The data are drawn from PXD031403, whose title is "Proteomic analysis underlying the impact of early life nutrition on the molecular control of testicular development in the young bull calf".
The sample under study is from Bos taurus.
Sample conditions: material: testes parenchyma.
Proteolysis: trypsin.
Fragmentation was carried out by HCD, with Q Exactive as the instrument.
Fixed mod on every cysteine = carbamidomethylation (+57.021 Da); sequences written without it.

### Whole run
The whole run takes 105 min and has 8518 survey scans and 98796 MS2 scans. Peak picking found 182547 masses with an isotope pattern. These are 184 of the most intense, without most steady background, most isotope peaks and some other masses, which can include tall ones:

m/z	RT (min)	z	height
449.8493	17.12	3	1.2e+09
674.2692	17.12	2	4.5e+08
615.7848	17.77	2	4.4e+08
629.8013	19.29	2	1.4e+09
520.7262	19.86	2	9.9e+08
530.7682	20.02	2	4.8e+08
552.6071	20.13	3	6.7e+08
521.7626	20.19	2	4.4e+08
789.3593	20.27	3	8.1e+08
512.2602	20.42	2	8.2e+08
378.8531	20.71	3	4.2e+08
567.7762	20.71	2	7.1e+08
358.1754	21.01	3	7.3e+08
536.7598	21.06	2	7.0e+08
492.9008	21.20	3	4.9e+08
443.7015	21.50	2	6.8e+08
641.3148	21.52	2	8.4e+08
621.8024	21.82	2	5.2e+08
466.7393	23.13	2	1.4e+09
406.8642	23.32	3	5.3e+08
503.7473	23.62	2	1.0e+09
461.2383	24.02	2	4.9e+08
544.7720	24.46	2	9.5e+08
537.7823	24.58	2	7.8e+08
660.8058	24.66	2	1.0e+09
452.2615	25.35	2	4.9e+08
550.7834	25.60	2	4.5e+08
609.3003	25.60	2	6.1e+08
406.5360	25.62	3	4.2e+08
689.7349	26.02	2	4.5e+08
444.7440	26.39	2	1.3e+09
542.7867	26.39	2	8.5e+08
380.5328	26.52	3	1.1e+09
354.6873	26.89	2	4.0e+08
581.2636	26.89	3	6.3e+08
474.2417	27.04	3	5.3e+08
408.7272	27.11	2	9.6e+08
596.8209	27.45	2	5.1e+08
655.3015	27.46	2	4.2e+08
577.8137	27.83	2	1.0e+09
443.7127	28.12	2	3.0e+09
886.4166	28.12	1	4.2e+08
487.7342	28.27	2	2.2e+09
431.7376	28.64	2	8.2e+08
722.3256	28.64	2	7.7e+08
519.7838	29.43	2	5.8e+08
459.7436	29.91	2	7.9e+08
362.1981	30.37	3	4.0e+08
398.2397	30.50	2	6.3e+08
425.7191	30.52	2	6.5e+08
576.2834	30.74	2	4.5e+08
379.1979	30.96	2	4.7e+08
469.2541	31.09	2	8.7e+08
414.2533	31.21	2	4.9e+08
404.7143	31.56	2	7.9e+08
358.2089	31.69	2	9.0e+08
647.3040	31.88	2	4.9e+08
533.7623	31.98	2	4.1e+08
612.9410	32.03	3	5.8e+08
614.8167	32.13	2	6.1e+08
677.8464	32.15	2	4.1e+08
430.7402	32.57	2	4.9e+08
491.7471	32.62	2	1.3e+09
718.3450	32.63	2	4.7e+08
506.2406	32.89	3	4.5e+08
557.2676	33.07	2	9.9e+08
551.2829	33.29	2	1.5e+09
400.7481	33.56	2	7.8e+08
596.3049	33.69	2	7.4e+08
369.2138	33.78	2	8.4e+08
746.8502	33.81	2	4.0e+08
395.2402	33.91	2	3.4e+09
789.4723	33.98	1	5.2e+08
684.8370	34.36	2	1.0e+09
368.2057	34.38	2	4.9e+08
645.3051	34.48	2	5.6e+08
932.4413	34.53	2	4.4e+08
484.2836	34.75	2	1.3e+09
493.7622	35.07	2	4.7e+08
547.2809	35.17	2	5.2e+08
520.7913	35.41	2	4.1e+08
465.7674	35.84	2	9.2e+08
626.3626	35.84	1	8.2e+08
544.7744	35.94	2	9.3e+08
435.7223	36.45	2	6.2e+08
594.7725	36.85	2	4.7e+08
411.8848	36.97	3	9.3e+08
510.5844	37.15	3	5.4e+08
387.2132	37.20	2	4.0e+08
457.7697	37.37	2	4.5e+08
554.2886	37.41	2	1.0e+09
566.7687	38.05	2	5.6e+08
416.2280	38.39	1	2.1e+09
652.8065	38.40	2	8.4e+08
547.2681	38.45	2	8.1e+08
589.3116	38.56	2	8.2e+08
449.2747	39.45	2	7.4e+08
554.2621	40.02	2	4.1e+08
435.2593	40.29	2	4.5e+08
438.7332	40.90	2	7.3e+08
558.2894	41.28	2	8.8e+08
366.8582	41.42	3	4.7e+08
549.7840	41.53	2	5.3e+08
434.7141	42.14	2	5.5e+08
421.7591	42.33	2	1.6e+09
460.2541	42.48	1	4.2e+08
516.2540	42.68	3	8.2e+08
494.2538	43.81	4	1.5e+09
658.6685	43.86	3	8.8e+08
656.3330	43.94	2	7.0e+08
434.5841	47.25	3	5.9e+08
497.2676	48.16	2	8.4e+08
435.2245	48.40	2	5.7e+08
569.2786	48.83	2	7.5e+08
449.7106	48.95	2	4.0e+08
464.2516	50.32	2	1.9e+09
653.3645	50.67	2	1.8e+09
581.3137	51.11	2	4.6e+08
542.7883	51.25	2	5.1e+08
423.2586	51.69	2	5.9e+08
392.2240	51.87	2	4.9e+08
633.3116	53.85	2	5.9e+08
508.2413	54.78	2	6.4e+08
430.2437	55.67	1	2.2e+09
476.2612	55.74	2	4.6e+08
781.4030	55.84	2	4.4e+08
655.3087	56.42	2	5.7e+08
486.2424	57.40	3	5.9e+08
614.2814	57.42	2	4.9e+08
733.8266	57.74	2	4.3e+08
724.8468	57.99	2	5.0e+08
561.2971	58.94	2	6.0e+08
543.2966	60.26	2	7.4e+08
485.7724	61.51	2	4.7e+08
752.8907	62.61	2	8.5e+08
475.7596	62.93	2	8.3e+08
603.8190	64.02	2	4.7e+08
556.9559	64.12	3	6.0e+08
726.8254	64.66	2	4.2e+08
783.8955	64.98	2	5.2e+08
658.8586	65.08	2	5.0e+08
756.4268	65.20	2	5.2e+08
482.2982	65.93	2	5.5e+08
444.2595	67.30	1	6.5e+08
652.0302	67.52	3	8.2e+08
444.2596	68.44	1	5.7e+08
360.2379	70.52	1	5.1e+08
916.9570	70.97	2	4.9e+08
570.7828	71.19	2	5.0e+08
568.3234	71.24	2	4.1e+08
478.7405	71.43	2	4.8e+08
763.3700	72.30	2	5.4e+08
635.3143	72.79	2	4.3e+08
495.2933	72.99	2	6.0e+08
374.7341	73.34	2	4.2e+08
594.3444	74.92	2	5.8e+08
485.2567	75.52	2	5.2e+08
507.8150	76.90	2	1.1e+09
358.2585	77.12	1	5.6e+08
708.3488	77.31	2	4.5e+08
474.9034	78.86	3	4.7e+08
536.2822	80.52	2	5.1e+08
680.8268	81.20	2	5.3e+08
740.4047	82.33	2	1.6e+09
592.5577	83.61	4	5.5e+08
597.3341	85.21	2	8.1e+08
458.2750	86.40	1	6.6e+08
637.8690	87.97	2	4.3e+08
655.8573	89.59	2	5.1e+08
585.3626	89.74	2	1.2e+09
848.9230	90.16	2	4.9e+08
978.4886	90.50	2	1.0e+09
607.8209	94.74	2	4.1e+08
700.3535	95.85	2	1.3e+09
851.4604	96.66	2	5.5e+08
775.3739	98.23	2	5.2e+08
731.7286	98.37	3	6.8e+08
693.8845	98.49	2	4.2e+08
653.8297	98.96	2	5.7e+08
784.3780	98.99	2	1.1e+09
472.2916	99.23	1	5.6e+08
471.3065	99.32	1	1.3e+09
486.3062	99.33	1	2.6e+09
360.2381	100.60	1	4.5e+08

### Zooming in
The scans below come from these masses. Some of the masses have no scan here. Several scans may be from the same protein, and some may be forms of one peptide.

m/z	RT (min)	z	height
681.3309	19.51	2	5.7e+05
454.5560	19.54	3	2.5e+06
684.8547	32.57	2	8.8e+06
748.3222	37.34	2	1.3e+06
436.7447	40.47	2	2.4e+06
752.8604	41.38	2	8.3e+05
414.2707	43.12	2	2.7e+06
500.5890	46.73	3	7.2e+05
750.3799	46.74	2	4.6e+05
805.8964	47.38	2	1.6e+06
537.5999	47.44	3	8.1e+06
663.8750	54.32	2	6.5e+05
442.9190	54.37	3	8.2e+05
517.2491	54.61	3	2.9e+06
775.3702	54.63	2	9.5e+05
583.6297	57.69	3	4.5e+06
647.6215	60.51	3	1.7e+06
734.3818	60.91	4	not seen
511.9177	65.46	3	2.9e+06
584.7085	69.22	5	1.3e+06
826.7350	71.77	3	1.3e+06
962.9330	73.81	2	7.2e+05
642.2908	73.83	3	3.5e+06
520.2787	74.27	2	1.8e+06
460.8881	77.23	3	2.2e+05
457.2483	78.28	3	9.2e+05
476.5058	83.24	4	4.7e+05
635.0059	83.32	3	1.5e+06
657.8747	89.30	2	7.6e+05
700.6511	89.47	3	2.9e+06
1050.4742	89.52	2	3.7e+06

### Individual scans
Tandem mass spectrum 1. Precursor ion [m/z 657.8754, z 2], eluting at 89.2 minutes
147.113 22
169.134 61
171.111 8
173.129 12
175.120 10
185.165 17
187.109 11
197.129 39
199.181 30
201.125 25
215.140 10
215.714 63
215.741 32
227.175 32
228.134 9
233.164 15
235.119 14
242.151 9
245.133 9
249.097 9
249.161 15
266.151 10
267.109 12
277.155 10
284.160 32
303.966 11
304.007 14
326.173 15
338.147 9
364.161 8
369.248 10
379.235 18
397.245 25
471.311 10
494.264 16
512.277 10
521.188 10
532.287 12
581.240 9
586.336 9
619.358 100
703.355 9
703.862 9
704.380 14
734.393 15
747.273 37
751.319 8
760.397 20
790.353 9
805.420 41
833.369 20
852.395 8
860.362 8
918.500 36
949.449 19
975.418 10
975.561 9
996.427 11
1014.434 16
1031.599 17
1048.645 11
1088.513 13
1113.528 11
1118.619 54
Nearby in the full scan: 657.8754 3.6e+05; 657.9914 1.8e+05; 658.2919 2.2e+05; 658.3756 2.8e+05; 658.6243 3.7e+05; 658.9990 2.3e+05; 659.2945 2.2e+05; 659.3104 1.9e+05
Peak identities: 175.120: y1 +R, 619.358: y5, 734.393: y6 +D, 805.420: y7 +A, 918.500: y8 +L, 1031.599: y9 +L, 1118.619: y10 +S, 197.129: b2 +PV, 284.160: b3 +S, 397.245: b4 +L, 266.151: b3-H2O, 379.235: b4-H2O, 169.134: a2, 369.248: a4
Possible sequences:
1. PVSLLADPSFIR - 99%
From: Branched-chain-amino-acid aminotransferase, mitochondrial (BCAT2, Q5EA40)

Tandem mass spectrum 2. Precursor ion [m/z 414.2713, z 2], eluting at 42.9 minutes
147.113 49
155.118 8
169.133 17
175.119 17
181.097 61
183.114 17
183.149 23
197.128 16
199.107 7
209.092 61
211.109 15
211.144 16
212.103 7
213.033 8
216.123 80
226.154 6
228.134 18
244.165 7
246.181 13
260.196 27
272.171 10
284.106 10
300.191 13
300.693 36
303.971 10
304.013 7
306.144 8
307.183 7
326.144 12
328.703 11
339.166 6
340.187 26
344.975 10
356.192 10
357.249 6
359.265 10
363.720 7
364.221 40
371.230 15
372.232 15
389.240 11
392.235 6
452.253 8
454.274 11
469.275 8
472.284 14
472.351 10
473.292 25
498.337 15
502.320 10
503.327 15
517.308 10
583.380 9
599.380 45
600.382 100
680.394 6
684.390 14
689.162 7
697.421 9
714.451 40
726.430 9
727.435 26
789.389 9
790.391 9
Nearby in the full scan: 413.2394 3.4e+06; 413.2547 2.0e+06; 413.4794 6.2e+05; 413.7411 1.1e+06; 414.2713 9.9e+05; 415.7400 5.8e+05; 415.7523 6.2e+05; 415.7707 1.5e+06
Peak identities: 147.113: y1 +K, 246.181: y2 +V, 359.265: y3 +L, 472.351: y4 +L, 714.451: y6 +NQ, 228.134: b2 +LN, 356.192: b3 +Q, 469.275: b4 +L, 583.380: y5-NH3, 697.421: y6-NH3, 211.109: b2-NH3, 339.166: b3-NH3, 452.253: b4-NH3
Possible sequences:
1. LNQLLVK - 99%
From: Heat shock protein 75 kDa, mitochondrial (TRAP1, Q2TBI4)

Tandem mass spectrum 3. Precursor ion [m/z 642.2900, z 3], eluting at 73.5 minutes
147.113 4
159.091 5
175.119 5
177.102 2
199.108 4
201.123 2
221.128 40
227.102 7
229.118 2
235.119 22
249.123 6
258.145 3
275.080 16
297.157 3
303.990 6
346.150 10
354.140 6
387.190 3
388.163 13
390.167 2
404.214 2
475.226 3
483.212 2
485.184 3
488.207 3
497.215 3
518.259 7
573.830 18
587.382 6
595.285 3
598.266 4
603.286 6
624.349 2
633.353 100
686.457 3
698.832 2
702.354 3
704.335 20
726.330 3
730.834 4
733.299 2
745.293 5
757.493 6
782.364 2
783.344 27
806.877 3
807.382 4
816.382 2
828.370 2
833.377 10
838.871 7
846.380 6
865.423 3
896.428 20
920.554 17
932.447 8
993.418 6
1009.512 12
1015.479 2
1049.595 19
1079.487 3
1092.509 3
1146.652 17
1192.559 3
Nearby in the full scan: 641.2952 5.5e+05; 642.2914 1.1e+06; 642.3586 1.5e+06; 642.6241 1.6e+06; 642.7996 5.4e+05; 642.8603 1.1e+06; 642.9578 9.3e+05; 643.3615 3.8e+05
Peak identities: 147.113: y1 +K, 404.214: y3 +QE, 518.259: y4 +N, 704.335: y5 +W, 833.377: y6 +E, 932.447: y7 +V, 1079.487: y8 +M[Oxidation], 1192.559: y9 +L, 730.834: y11^2+ +HM, 838.871: y13^2+ +TD, 249.123: b2 +TF, 733.299: b6, 846.380: b7 +L, 993.418: b8 +M[Oxidation], 497.215: b8^2+, 258.145: y2-H2O, 387.190: y3-NH3, 1015.479: y8-CH4SO, 698.832: y11-CH4SO^2+, 806.877: y13-CH4SO^2+, 828.370: b7-H2O, 488.207: b8-H2O^2+, 221.128: a2, 354.140: int TDH, 485.184: int TDHM, 159.091: immonium W, 807.382: y13-CH4SO^2+ isotope
Possible sequences:
1. TFTDHMLM[Oxidation]VEWNQEK - 99%
From: Branched-chain-amino-acid aminotransferase, mitochondrial (BCAT2, Q5EA40)
Apparently also in the isolation window: HPEYAVSVLLR (2+, m/z 642.36): 175.119: y1, 235.119: b2, 686.457: y6, 757.493: y7, 920.554: y8, 1049.595: y9, 1146.652: y10

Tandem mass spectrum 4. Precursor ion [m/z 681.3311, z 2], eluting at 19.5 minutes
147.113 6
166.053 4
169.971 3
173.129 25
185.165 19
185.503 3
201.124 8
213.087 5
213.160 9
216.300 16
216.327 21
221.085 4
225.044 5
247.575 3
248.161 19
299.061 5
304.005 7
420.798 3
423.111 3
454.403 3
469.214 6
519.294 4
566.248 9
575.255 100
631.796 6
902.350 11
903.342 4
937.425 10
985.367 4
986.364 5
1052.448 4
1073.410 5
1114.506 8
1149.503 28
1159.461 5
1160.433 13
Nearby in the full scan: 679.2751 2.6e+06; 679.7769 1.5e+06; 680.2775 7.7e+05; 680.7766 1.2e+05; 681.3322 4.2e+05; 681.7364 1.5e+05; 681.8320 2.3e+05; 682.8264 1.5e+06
Peak identities: 147.113: y1 +K, 248.161: y2 +T, 519.294: y4 +RD, 937.425: y8, 469.214: y8^2+, 1052.448: y9 +D, 1149.503: y10 +P, 575.255: y10^2+, 631.796: y11^2+ +L, 213.160: b2 +VL, 1114.506: b10, 566.248: y10-H2O^2+, 185.165: a2, 213.087: int PD
Possible sequences:
1. VLPDSSEDRDTK - 99%
From: Striatin (STRN, A0A3Q1MGW7)

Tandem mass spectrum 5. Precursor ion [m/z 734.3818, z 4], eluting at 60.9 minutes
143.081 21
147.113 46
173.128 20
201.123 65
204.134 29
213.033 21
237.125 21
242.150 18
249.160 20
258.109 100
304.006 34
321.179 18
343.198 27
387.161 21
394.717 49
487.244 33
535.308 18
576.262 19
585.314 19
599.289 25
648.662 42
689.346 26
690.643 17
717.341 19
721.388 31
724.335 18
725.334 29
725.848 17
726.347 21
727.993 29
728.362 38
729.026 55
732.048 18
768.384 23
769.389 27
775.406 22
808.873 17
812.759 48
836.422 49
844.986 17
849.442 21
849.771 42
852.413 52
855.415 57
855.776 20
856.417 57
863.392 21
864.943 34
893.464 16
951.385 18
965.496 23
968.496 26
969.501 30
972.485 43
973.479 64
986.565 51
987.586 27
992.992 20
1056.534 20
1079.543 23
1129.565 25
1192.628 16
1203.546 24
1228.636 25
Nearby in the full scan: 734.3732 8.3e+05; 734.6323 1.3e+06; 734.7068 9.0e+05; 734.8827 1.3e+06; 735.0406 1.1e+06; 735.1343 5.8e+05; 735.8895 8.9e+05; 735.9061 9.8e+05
Peak identities: 147.113: y1 +K, 204.134: y2 +G, 986.565: y9, 844.986: y15^2+, 732.048: y19^3+, 812.759: y21^3+ +LE, 143.081: b2 +AA, 258.109: b3 +D
Possible sequences:
1. AADLQLEM[Oxidation]TQEPHKKPDPSQPLLFGK - 90%
From: Branched-chain-amino-acid aminotransferase, mitochondrial (BCAT2, Q5EA40)
Apparently also in the isolation window: SGISQGHTVYVVHDGFEGLAK (3+, m/z 734.37): 721.388: y7, 973.479: y9, 1129.565: b11, 1228.636: b12

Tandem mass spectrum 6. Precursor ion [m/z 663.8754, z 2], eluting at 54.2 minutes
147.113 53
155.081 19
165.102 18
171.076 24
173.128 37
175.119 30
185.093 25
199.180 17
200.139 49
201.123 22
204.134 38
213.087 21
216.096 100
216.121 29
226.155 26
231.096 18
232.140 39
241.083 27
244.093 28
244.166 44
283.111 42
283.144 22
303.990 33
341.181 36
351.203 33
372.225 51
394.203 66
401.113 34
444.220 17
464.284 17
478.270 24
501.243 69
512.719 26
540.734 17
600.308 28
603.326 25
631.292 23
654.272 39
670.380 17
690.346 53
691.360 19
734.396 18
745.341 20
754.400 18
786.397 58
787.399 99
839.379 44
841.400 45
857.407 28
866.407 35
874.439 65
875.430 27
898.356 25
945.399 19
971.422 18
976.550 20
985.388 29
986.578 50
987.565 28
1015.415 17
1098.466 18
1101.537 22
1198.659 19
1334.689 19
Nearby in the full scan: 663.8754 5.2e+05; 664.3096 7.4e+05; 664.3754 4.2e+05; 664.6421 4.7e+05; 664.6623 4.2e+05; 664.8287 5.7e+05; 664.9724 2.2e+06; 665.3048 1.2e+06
Against scan 5, this peptide measures about 1607.76 Da lighter. Shared peaks include scan 5's y1, y2 and y9.
Peak identities: 147.113: y1 +K, 204.134: y2 +G, 351.203: y3 +F, 464.284: y4 +L, 986.578: y9, 1198.659: y11 +PD, 226.155: b2 +KP, 341.181: b3 +D, 976.550: b9
Possible sequences:
1. KPDPSQPLLFGK - 90%
From: Branched-chain-amino-acid aminotransferase, mitochondrial (BCAT2, Q5EA40)

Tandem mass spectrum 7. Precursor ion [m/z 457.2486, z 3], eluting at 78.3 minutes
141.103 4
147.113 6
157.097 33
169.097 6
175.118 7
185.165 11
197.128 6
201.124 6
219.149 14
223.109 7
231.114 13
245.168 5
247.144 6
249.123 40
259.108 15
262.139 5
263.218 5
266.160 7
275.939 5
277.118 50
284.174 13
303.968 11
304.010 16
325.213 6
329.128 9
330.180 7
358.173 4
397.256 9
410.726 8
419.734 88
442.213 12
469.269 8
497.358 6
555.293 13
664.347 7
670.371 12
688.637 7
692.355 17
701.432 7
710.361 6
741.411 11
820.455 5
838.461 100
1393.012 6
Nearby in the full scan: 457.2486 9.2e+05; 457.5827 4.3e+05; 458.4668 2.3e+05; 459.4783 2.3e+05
Peak identities: 147.113: y1 +K, 284.174: y2 +H, 397.256: y3 +L, 670.371: y5 +CL, 741.411: y6 +A, 838.461: y7 +P, 419.734: y7^2+, 469.269: y8^2+ +V, 157.097: b2 +GV, 266.160: y2-H2O, 141.103: int PA-CO, 169.097: int PA, 197.128: int VP, 219.149: int FV-CO, 247.144: int FV, 249.123: int EF-CO, 259.108: int EF-H2O, 277.118: int EF, 329.128: int PAC, 442.213: int PACL, 555.293: int PACLL, 692.355: int PACLLH
Possible sequences:
1. GVEFVPACLLHK - 99%
From: Surfeit 2 (SURF2, F1MBD5)

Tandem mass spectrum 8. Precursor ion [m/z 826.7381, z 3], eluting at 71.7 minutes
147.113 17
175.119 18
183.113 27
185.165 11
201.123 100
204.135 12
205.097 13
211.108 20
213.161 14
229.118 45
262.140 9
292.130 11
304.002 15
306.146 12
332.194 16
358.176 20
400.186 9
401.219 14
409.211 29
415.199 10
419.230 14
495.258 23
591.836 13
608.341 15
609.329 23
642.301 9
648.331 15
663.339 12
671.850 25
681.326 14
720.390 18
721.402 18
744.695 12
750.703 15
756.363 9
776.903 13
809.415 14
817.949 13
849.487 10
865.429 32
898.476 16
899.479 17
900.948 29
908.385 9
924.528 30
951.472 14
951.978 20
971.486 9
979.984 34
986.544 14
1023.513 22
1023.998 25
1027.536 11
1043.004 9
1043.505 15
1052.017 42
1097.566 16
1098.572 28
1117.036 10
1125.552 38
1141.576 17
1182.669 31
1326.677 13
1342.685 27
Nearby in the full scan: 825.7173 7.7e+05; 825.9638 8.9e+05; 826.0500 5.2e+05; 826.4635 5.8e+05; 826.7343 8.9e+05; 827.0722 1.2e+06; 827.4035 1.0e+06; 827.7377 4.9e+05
Peak identities: 147.113: y1 +K, 204.135: y2 +G, 332.194: y3 +Q, 495.258: y4 +Y, 608.341: y5 +L, 849.487: y7 +QI, 986.544: y8 +H, 1182.669: y10 +PV, 591.836: y10^2+, 1342.685: y11 +C, 671.850: y11^2+, 865.429: y14^2+ +CQV, 900.948: y15^2+ +A, 951.472: y16^2+ +T, 979.984: y17^2+ +G, 1052.017: y19^2+ +GS, 1125.552: y20^2+ +F, 750.703: y20^3+, 229.118: b2 +EV, 663.339: y11-NH3^2+, 776.903: y13-NH3^2+, 1043.004: y19-H2O^2+, 1043.505: y19-NH3^2+, 1117.036: y20-NH3^2+, 211.108: b2-H2O, 358.176: b3-H2O, 415.199: b4-H2O, 201.123: a2, 205.097: int FG, 292.130: int YQ, 951.978: y16^2+ isotope
Possible sequences:
1. EVFGSGTACQVCPVHQILYQGK - 99%
From: Branched-chain-amino-acid aminotransferase, mitochondrial (BCAT2, Q5EA40)

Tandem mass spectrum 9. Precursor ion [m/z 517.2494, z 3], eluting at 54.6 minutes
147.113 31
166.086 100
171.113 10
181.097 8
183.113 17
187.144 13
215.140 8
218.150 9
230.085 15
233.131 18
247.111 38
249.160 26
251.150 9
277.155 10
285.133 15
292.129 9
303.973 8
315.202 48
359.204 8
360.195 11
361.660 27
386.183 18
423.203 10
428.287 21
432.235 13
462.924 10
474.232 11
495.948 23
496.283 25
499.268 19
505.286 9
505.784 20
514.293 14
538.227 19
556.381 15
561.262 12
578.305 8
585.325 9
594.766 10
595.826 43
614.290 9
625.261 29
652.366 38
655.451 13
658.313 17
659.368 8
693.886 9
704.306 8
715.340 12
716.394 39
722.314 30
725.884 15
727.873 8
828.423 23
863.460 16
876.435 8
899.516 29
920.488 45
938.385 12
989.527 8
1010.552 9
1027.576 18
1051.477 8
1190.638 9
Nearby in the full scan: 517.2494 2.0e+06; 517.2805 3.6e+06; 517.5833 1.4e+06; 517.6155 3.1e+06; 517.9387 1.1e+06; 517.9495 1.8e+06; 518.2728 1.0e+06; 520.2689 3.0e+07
Peak identities: 423.203: y3 +M[Oxidation]TR, 538.227: y4 +D, 625.261: y5 +S, 722.314: y6 +P, 361.660: y6^2+, 938.385: y8 +TD, 1051.477: y9 +I, 594.766: y10^2+ +H, 215.140: b2 +IT, 499.268: b4 +FH, 828.423: b7 +ITD, 359.204: y3-CH4SO, 474.232: y4-CH4SO, 561.262: y5-CH4SO, 658.313: y6-CH4SO, 704.306: y6-H2O, 187.144: a2
Possible sequences:
1. ITFHITDPSDM[Oxidation]TR - 99%
From: Zinc finger protein ZPR1 (ZNF259, Q2TBX0)

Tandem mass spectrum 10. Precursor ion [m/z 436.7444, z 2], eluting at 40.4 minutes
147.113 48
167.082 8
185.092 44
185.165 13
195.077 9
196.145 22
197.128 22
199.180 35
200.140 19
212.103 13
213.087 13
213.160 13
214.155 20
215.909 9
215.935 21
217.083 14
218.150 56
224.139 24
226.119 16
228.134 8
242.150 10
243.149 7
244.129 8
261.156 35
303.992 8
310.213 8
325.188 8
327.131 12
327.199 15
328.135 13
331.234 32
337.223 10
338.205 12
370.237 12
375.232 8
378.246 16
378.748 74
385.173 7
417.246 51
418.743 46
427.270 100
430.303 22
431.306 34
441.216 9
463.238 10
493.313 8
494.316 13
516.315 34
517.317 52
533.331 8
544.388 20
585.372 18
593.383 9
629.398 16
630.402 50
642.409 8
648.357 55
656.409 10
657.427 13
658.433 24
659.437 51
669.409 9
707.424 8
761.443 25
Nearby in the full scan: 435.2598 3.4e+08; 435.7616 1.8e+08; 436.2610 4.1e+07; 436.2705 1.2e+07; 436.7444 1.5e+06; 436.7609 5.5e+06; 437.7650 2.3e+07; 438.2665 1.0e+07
Peak identities: 375.232: y3 +SIR, 585.372: y5 +PL, 656.409: y6 +A, 217.083: b2 +TD, 385.173: b4 +AP
Possible sequences:
1. TDAPLSIR - 90%
From: Heat shock protein 75 kDa, mitochondrial (TRAP1, Q2TBI4)
Apparently also in the isolation window: DPNIVIAK (2+, m/z 435.26): 147.113: y1, 213.087: b2, 218.150: y2, 327.131: b3, 331.234: y3, 430.303: y4, 657.427: y6

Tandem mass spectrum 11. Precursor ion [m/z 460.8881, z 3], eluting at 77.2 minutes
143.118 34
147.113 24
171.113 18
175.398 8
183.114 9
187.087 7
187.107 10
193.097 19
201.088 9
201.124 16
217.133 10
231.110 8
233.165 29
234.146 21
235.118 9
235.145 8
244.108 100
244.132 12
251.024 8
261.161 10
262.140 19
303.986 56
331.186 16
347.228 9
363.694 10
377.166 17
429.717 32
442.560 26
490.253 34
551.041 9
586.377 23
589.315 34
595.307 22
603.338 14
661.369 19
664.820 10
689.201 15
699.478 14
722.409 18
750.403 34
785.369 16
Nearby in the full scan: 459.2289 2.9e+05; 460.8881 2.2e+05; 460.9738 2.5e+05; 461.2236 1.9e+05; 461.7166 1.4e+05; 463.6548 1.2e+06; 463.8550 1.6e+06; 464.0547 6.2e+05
Peak identities: none made
Possible sequences: no reliable match

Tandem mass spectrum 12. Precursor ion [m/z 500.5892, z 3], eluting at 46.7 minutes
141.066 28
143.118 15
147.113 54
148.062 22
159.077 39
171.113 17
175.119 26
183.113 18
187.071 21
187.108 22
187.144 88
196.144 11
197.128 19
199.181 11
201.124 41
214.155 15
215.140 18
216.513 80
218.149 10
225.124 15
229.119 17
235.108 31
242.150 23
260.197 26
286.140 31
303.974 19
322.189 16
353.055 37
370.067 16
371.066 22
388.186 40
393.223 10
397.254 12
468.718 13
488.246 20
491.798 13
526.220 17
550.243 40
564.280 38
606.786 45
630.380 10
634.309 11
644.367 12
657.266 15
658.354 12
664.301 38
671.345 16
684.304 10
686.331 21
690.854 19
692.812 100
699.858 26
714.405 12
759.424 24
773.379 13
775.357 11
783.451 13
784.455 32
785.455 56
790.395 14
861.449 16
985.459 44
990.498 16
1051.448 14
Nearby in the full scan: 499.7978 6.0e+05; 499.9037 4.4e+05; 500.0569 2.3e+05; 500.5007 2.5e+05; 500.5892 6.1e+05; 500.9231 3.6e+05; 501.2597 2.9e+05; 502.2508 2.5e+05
Peak identities: 147.113: y1 +K, 260.197: y2 +L, 187.144: y3^2+ +L, 630.380: y5 +EQ, 861.449: y7 +AC, 990.498: y8 +E, 564.280: y9^2+ +H, 671.345: y11^2+ +TL, 699.858: y12^2+ +G, 159.077: b2 +TG, 773.379: y6-NH3, 690.854: y12-H2O^2+, 141.066: b2-H2O
Possible sequences:
1. TGTLHEACEQLLK - 99%
From: Conserved oligomeric Golgi complex subunit 3 (COG3, E1BGA6)

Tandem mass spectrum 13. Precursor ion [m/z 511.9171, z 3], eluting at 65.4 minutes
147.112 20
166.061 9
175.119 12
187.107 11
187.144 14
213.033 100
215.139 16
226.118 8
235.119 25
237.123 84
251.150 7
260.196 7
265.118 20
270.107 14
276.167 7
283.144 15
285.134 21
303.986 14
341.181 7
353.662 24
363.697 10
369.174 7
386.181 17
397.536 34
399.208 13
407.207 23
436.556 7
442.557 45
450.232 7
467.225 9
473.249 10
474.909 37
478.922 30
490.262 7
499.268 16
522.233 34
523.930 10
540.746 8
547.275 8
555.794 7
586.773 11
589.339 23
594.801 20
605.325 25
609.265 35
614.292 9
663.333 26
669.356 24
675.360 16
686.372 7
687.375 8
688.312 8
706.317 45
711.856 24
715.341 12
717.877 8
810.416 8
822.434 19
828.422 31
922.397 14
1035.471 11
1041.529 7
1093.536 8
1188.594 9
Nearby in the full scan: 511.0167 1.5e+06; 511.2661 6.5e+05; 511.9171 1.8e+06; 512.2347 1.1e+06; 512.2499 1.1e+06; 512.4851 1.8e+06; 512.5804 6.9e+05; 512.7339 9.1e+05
Compared with scan 9, this peptide measures about 16.00 Da lighter. The peaks in common include that scan's b2, b4 and b7. Shifted by that mass, divided by the ion's charge: that scan's y3 to 407.207, y4 to 522.233, y5 to 609.265, y6 to 706.317, y6^2+ to 353.662.
Peak identities: 175.119: y1 +R, 276.167: y2 +T, 407.207: y3 +M, 522.233: y4 +D, 609.265: y5 +S, 706.317: y6 +P, 353.662: y6^2+, 922.397: y8 +TD, 1035.471: y9 +I, 586.773: y10^2+ +H, 215.139: b2 +IT, 499.268: b4 +FH, 828.422: b7 +ITD, 688.312: y6-H2O, 810.416: b7-H2O, 187.144: a2, 386.181: int TFH, 467.225: int HITD
Possible sequences:
1. ITFHITDPSDMTR - 99%
From: Zinc finger protein ZPR1 (ZNF259, Q2TBX0)

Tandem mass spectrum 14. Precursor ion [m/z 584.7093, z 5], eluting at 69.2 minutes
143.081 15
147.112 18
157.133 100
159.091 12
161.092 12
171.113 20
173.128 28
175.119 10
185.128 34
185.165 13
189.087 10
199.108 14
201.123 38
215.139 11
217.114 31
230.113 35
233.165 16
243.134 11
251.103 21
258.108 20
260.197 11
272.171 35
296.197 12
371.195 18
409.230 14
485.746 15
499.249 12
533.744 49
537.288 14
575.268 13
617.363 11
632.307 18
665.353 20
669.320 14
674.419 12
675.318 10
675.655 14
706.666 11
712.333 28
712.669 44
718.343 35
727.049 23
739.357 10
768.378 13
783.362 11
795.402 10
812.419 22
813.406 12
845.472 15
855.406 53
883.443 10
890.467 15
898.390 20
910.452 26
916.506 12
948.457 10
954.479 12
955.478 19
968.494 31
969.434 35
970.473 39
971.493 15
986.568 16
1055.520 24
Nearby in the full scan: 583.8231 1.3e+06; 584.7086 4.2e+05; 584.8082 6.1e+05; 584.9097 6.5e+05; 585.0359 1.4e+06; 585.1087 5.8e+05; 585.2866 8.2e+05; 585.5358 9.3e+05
Peak identities: 147.112: y1 +K, 674.419: y6, 986.568: y9 +PSQ, 143.081: b2 +AA, 258.108: b3 +D, 371.195: b4 +L, 499.249: b5 +Q, 230.113: a3
Possible sequences:
1. AADLQLEMTQEPHKKPDPSQPLLFGK with an M+1 precursor - 55%
From: Branched-chain-amino-acid aminotransferase, mitochondrial (BCAT2, Q5EA40), if the peptide is right

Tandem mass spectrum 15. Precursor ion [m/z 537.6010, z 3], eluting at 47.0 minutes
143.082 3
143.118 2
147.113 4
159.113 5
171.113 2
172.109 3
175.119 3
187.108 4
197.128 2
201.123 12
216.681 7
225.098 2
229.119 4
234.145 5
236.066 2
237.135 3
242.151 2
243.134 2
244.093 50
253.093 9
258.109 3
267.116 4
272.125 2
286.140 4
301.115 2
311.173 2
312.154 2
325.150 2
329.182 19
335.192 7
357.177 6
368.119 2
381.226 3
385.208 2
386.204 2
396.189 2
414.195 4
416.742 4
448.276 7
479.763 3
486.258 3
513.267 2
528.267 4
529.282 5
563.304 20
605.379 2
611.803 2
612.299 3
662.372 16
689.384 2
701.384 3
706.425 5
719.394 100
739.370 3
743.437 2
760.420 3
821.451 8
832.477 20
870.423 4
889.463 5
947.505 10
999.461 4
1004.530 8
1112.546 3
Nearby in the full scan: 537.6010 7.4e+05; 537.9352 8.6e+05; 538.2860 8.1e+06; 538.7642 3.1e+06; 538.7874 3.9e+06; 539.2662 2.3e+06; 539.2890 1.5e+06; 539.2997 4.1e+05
Relative to scan 5, the neutral mass is about 1323.72 Da lighter. The peaks in common include that scan's b2, b3 and y1.
Peak identities: 147.113: y1 +K, 381.226: y3 +PH, 739.370: y6 +TQE, 870.423: y7 +M, 999.461: y8 +E, 1112.546: y9 +L, 143.082: b2 +AA, 258.109: b3 +D, 611.803: y10-H2O^2+
Possible sequences:
1. AADLQLEMTQEPHK - 90%
From: Branched-chain-amino-acid aminotransferase, mitochondrial (BCAT2, Q5EA40)
Apparently also in the isolation window: AGDLGVDLTSK (2+, m/z 538.28): 234.145: y2, 244.093: b3, 335.192: y3, 357.177: b4, 448.276: y4, 513.267: b6, 563.304: y5, 662.372: y6, 719.394: y7, 832.477: y8, 947.505: y9, 1004.530: y10

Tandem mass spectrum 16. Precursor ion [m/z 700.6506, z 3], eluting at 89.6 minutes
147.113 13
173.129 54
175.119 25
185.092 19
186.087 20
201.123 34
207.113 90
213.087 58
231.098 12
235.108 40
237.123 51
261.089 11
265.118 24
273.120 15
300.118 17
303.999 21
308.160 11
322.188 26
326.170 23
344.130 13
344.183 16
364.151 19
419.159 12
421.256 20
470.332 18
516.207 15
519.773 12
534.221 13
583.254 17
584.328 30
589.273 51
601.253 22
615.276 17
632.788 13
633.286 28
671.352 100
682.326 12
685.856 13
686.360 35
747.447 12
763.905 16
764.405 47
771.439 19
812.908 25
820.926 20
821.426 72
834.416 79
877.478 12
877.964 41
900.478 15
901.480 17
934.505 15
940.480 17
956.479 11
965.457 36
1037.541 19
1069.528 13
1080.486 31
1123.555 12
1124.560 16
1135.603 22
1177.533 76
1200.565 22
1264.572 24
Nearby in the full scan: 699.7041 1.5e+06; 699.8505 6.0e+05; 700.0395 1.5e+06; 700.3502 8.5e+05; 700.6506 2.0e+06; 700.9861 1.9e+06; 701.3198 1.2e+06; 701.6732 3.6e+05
Peak identities: 175.119: y1 +R, 322.188: y2 +F, 421.256: y3 +V, 671.352: y5 +SY, 834.416: y6 +Y, 965.457: y7 +M, 1080.486: y8 +D, 1177.533: y9 +P, 589.273: y9^2+, 1264.572: y10 +S, 632.788: y10^2+, 235.108: b2 +SF, 364.151: b3 +E, 534.221: b5-H2O, 633.286: b6-H2O, 207.113: a2, 173.129: int TV-CO, 185.092: int SP, 186.087: int GQ, 201.123: int TV, 213.087: int PD, 273.120: int GQS, 300.118: int SPD, 344.130: int PDM
Possible sequences:
1. SFESTVGQSPDMYSYVFR - 99%
From: Cation-dependent mannose-6-phosphate receptor (M6PR, P11456)
Apparently also in the isolation window: ETLLNGVGYLHEGLSPLER (3+, m/z 699.70): 231.098: b2, 344.183: b3, 771.439: y7, 900.478: y8, 1037.541: y9

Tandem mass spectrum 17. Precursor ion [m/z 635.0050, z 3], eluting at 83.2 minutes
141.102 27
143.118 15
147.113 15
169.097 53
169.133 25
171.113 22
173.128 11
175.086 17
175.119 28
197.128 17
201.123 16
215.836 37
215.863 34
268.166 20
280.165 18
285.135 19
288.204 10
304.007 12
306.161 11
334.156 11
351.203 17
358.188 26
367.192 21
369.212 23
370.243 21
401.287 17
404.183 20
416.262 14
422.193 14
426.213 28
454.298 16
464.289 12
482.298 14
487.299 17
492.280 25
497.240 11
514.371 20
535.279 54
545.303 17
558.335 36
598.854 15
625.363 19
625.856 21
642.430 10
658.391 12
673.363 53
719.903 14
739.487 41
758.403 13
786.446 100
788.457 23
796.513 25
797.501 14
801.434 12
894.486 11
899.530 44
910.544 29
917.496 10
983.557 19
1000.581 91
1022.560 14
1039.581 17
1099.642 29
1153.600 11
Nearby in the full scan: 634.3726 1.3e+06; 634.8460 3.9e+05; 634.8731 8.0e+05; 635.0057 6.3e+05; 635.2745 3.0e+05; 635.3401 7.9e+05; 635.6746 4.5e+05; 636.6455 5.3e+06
Peak identities: 175.119: y1 +R, 288.204: y2 +L, 401.287: y3 +I, 514.371: y4 +L, 642.430: y5 +Q, 739.487: y6 +P, 370.243: y6^2+, 796.513: y7 +G, 910.544: y8 +N, 1039.581: y9 +E, 285.135: b2 +HF, 422.193: b3 +H, 535.279: b4 +I, 367.192: b6^2+ +PT, 497.240: b8^2+ +ME, 1022.560: y9-NH3, 1153.600: y10-NH3, 801.434: y14-NH3^2+, 404.183: b3-H2O, 358.188: b6-H2O^2+
Possible sequences:
1. HFHIPTMENGPQLILR - 99%
From: Branched-chain-amino-acid aminotransferase, mitochondrial (BCAT2, Q5EA40)
Apparently also in the isolation window: APVTLLDAAGLAR (2+, m/z 634.37): 169.097: b2, 268.166: b3, 369.212: b4, 416.262: y4, 482.298: b5, 487.299: y5, 558.335: y6, 673.363: y7, 786.446: y8, 899.530: y9, 1000.581: y10, 1099.642: y11

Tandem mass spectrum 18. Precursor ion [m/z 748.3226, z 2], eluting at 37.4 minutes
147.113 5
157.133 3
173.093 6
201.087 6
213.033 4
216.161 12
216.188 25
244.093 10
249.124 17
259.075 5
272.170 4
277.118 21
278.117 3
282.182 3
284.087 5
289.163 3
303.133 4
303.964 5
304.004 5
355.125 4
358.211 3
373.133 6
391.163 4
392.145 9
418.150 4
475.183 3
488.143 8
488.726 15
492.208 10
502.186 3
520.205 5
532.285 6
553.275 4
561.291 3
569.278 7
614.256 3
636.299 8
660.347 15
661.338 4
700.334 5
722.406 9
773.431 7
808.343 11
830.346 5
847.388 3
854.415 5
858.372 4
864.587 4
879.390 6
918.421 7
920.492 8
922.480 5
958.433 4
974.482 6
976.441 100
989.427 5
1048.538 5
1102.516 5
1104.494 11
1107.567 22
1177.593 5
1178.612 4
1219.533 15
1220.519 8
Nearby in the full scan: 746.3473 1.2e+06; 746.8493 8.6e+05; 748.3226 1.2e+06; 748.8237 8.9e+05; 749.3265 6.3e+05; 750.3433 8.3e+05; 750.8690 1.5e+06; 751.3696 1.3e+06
Peak identities: 147.113: y1 +K, 636.299: y5, 808.343: y7 +GD, 879.390: y8 +A, 976.441: y9 +P, 488.726: y9^2+, 1104.494: y11 +GA, 1219.533: y12 +D, 277.118: b2 +FE, 392.145: b3 +D, 520.205: b5 +GA, 958.433: y9-H2O, 502.186: b5-H2O, 249.124: a2, 492.208: a5, 244.093: int DGA, 373.133: int EDGA, 614.256: int PAGDCL
Possible sequences:
1. FEDGAPAGDCLSEK - 99%
From: Heat shock protein 75 kDa, mitochondrial (TRAP1, Q2TBI4)

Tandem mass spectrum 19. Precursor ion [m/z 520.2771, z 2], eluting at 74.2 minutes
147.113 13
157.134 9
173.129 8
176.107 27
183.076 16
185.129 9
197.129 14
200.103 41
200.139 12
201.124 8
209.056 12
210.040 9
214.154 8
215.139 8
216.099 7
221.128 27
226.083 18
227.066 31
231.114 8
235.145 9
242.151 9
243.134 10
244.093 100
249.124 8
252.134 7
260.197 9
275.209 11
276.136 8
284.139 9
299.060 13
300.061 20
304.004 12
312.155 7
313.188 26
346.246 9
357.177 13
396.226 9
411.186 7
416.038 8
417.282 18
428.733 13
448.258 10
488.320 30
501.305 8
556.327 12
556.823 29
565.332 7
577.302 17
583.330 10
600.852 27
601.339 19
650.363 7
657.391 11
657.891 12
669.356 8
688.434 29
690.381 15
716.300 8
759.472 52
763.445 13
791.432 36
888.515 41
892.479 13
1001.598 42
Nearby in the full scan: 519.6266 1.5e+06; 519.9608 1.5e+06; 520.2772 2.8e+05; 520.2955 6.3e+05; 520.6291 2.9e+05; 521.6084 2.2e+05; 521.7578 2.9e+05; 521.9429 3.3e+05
Peak identities: 147.113: y1 +K, 260.197: y2 +L, 448.258: y4 +GM, 577.302: y5 +E, 690.381: y6 +L, 791.432: y7 +T, 396.226: y7^2+, 892.479: y8 +T, 249.124: b2 +FT, 231.114: b2-H2O, 221.128: a2
Possible sequences:
1. FTTLEGMLK - 99%
From: Zinc finger protein ZPR1 (ZNF259, Q2TBX0)
Apparently also in the isolation window: DQIAQLEASLAAAKK (3+, m/z 519.63): 244.093: b2, 275.209: y2, 346.246: y3, 357.177: b3, 417.282: y4, 488.320: y5, 669.356: b6, 688.434: y7, 759.472: y8, 888.515: y9, 1001.598: y10

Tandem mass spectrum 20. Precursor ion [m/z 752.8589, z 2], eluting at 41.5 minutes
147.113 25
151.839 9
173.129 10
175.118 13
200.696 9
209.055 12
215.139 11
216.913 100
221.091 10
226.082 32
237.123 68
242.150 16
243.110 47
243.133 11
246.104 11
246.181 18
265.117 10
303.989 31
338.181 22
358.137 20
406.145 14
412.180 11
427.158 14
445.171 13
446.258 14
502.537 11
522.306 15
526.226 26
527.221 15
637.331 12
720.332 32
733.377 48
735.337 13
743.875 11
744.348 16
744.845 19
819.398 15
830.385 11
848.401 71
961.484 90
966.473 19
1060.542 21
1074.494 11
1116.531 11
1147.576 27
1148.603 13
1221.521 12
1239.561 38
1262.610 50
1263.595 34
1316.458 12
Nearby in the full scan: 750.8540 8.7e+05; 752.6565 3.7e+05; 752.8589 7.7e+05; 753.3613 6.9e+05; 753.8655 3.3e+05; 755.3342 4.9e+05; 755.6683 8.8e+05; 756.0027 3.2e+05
Peak identities: 147.113: y1 +K, 246.181: y2 +V, 446.258: y4 +AE, 733.377: y7 +GTE, 848.401: y8 +N[Deamidated], 961.484: y9 +I, 1060.542: y10 +V, 1147.576: y11 +S, 1262.610: y12 +D, 243.110: b2 +NQ, 358.137: b3 +D, 445.171: b4 +S, 830.385: y8-H2O, 226.082: b2-NH3, 427.158: b4-H2O, 526.226: b5-H2O, 744.348: prec-NH3^2+, 744.845: prec-NH3^2+ isotope
Possible sequences:
1. NQDSVIN[Deamidated]GTEAEVK - 99%
From: Striatin (STRN, A0A3Q1MGW7)

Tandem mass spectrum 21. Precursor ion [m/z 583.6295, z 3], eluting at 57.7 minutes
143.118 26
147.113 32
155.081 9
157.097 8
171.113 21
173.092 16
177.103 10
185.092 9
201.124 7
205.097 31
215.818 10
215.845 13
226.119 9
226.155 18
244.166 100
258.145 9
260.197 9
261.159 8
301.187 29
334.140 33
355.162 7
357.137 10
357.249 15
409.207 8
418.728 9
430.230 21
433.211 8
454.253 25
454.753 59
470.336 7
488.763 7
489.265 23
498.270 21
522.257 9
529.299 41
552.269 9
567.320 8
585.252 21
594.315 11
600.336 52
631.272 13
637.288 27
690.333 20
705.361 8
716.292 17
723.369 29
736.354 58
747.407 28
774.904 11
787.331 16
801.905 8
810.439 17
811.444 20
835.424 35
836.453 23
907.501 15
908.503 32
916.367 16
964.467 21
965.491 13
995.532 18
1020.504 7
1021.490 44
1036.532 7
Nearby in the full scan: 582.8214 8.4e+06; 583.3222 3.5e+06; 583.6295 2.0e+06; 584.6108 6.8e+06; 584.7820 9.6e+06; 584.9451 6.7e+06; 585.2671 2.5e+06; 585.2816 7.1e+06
Peak identities: none made
Possible sequences: no reliable match

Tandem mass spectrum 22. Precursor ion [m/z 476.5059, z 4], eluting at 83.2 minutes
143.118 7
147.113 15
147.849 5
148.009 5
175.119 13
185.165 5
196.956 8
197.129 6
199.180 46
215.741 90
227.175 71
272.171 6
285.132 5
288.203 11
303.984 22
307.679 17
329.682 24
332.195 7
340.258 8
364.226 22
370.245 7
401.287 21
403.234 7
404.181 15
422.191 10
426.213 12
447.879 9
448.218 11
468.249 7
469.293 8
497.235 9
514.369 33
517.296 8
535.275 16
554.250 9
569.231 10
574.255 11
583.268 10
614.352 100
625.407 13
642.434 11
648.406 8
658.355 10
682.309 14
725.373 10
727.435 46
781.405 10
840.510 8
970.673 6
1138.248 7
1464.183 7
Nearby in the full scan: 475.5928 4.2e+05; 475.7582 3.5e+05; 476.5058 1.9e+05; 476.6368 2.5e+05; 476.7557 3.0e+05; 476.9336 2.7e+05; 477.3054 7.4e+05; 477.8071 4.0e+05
The same neutral mass as scan 17, at another charge and at about the same time. Shared peaks include that scan's b4, b8^2+, y1, y2, y3, y4, y5 and y6^2+.
Peak identities: 175.119: y1 +R, 288.203: y2 +L, 401.287: y3 +I, 514.369: y4 +L, 642.434: y5 +Q, 370.245: y6^2+ +P, 285.132: b2 +HF, 422.191: b3 +H, 535.275: b4 +I, 497.235: b8^2+, 554.250: b9^2+ +N, 625.407: y5-NH3, 404.181: b3-H2O, 574.255: b10-NH3^2+, 340.258: int LIL
Possible sequences:
1. HFHIPTMENGPQLILR - 99%
From: Branched-chain-amino-acid aminotransferase, mitochondrial (BCAT2, Q5EA40)

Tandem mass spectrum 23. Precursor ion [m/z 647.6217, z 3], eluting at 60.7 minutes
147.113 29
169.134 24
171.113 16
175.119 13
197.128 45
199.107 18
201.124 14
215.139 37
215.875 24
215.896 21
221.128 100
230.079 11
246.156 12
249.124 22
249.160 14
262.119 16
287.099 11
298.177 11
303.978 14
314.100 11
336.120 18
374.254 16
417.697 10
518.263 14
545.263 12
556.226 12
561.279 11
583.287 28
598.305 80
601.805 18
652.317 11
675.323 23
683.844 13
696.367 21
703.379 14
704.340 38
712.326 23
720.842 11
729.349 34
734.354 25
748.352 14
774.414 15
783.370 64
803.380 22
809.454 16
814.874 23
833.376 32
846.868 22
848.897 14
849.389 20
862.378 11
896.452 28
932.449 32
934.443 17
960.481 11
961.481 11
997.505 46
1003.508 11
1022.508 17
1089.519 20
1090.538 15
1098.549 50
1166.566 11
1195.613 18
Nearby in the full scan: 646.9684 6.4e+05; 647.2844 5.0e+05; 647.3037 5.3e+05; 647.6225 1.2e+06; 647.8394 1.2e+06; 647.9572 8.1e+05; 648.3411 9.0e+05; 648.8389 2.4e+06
Compared with scan 3, the neutral mass is about 16.00 Da heavier. Shared peaks include that scan's b2, y1, y4, y5, y6 and y7. Shifted by that mass, divided by the ion's charge: that scan's b7 to 862.378, y13^2+ to 846.868.
Peak identities: 147.113: y1 +K, 518.263: y4 +NQE, 704.340: y5 +W, 833.376: y6 +E, 932.449: y7 +V, 846.868: y13^2+, 249.124: b2 +TF, 862.378: b7, 814.874: y13-CH4SO^2+, 221.128: a2
Possible sequences:
1. TFTDHM[Oxidation]LM[Oxidation]VEWNQEK - 90%
From: Branched-chain-amino-acid aminotransferase, mitochondrial (BCAT2, Q5EA40)
Apparently also in the isolation window: VPTTLAEYCIK (2+, m/z 647.84): 197.128: b2, 298.177: b3, 783.370: y6, 896.452: y7, 997.505: y8, 1098.549: y9, 1195.613: y10

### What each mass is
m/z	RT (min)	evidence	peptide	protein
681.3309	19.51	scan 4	VLPDSSEDRDTK	STRN
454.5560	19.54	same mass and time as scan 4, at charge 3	VLPDSSEDRDTK	STRN
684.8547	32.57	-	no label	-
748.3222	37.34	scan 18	FEDGAPAGDCLSEK	TRAP1
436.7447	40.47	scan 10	TDAPLSIR	TRAP1
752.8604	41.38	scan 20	NQDSVIN[Deamidated]GTEAEVK	STRN
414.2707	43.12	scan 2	LNQLLVK	TRAP1
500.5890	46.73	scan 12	TGTLHEACEQLLK	COG3
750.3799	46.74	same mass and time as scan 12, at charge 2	TGTLHEACEQLLK	COG3
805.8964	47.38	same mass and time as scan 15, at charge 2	AADLQLEMTQEPHK	BCAT2
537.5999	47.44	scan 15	AADLQLEMTQEPHK	BCAT2
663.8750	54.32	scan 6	KPDPSQPLLFGK	BCAT2
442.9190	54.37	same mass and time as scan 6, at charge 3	KPDPSQPLLFGK	BCAT2
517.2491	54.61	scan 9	ITFHITDPSDM[Oxidation]TR	ZNF259
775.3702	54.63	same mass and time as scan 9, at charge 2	ITFHITDPSDM[Oxidation]TR	ZNF259
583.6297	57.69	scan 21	no label	-
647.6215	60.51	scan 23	TFTDHM[Oxidation]LM[Oxidation]VEWNQEK	BCAT2
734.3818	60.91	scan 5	AADLQLEM[Oxidation]TQEPHKKPDPSQPLLFGK	BCAT2
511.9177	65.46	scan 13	ITFHITDPSDMTR	ZNF259
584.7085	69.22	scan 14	AADLQLEMTQEPHKKPDPSQPLLFGK with an M+1 precursor (uncertain)	BCAT2, if the peptide is right
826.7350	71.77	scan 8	EVFGSGTACQVCPVHQILYQGK	BCAT2
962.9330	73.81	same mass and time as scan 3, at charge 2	TFTDHMLM[Oxidation]VEWNQEK	BCAT2
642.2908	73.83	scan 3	TFTDHMLM[Oxidation]VEWNQEK	BCAT2
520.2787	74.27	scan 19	FTTLEGMLK	ZNF259
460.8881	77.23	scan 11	no label	-
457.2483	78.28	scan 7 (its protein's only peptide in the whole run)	GVEFVPACLLHK	SURF2 (rests on one peptide)
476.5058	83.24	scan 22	HFHIPTMENGPQLILR	BCAT2
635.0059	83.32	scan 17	HFHIPTMENGPQLILR	BCAT2
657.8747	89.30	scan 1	PVSLLADPSFIR	BCAT2
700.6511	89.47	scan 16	SFESTVGQSPDMYSYVFR	M6PR
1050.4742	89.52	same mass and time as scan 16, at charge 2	SFESTVGQSPDMYSYVFR	M6PR

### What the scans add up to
- Scans 1, 3, 5, 6, 8, 15, 17, 22 and 23: 7 peptides of Branched-chain-amino-acid aminotransferase, mitochondrial (BCAT2, Q5EA40). These scans cover residues 34-74, 209-220 and 335-372 of its 393 residues. Scan 14 may belong here too.
- Scans 2, 10 and 18: 3 peptides of Heat shock protein 75 kDa, mitochondrial (TRAP1, Q2TBI4). These scans cover residues 332-339, 563-576 and 692-698 of its 703 residues.
- Scans 4 and 20: 2 peptides of Striatin (STRN, A0A3Q1MGW7). These scans cover residues 201-214 and 271-282 of its 809 residues.
- Scans 9, 13 and 19: 2 peptides of Zinc finger protein ZPR1 (ZNF259, Q2TBX0). These scans cover residues 311-323 and 351-359 of its 459 residues.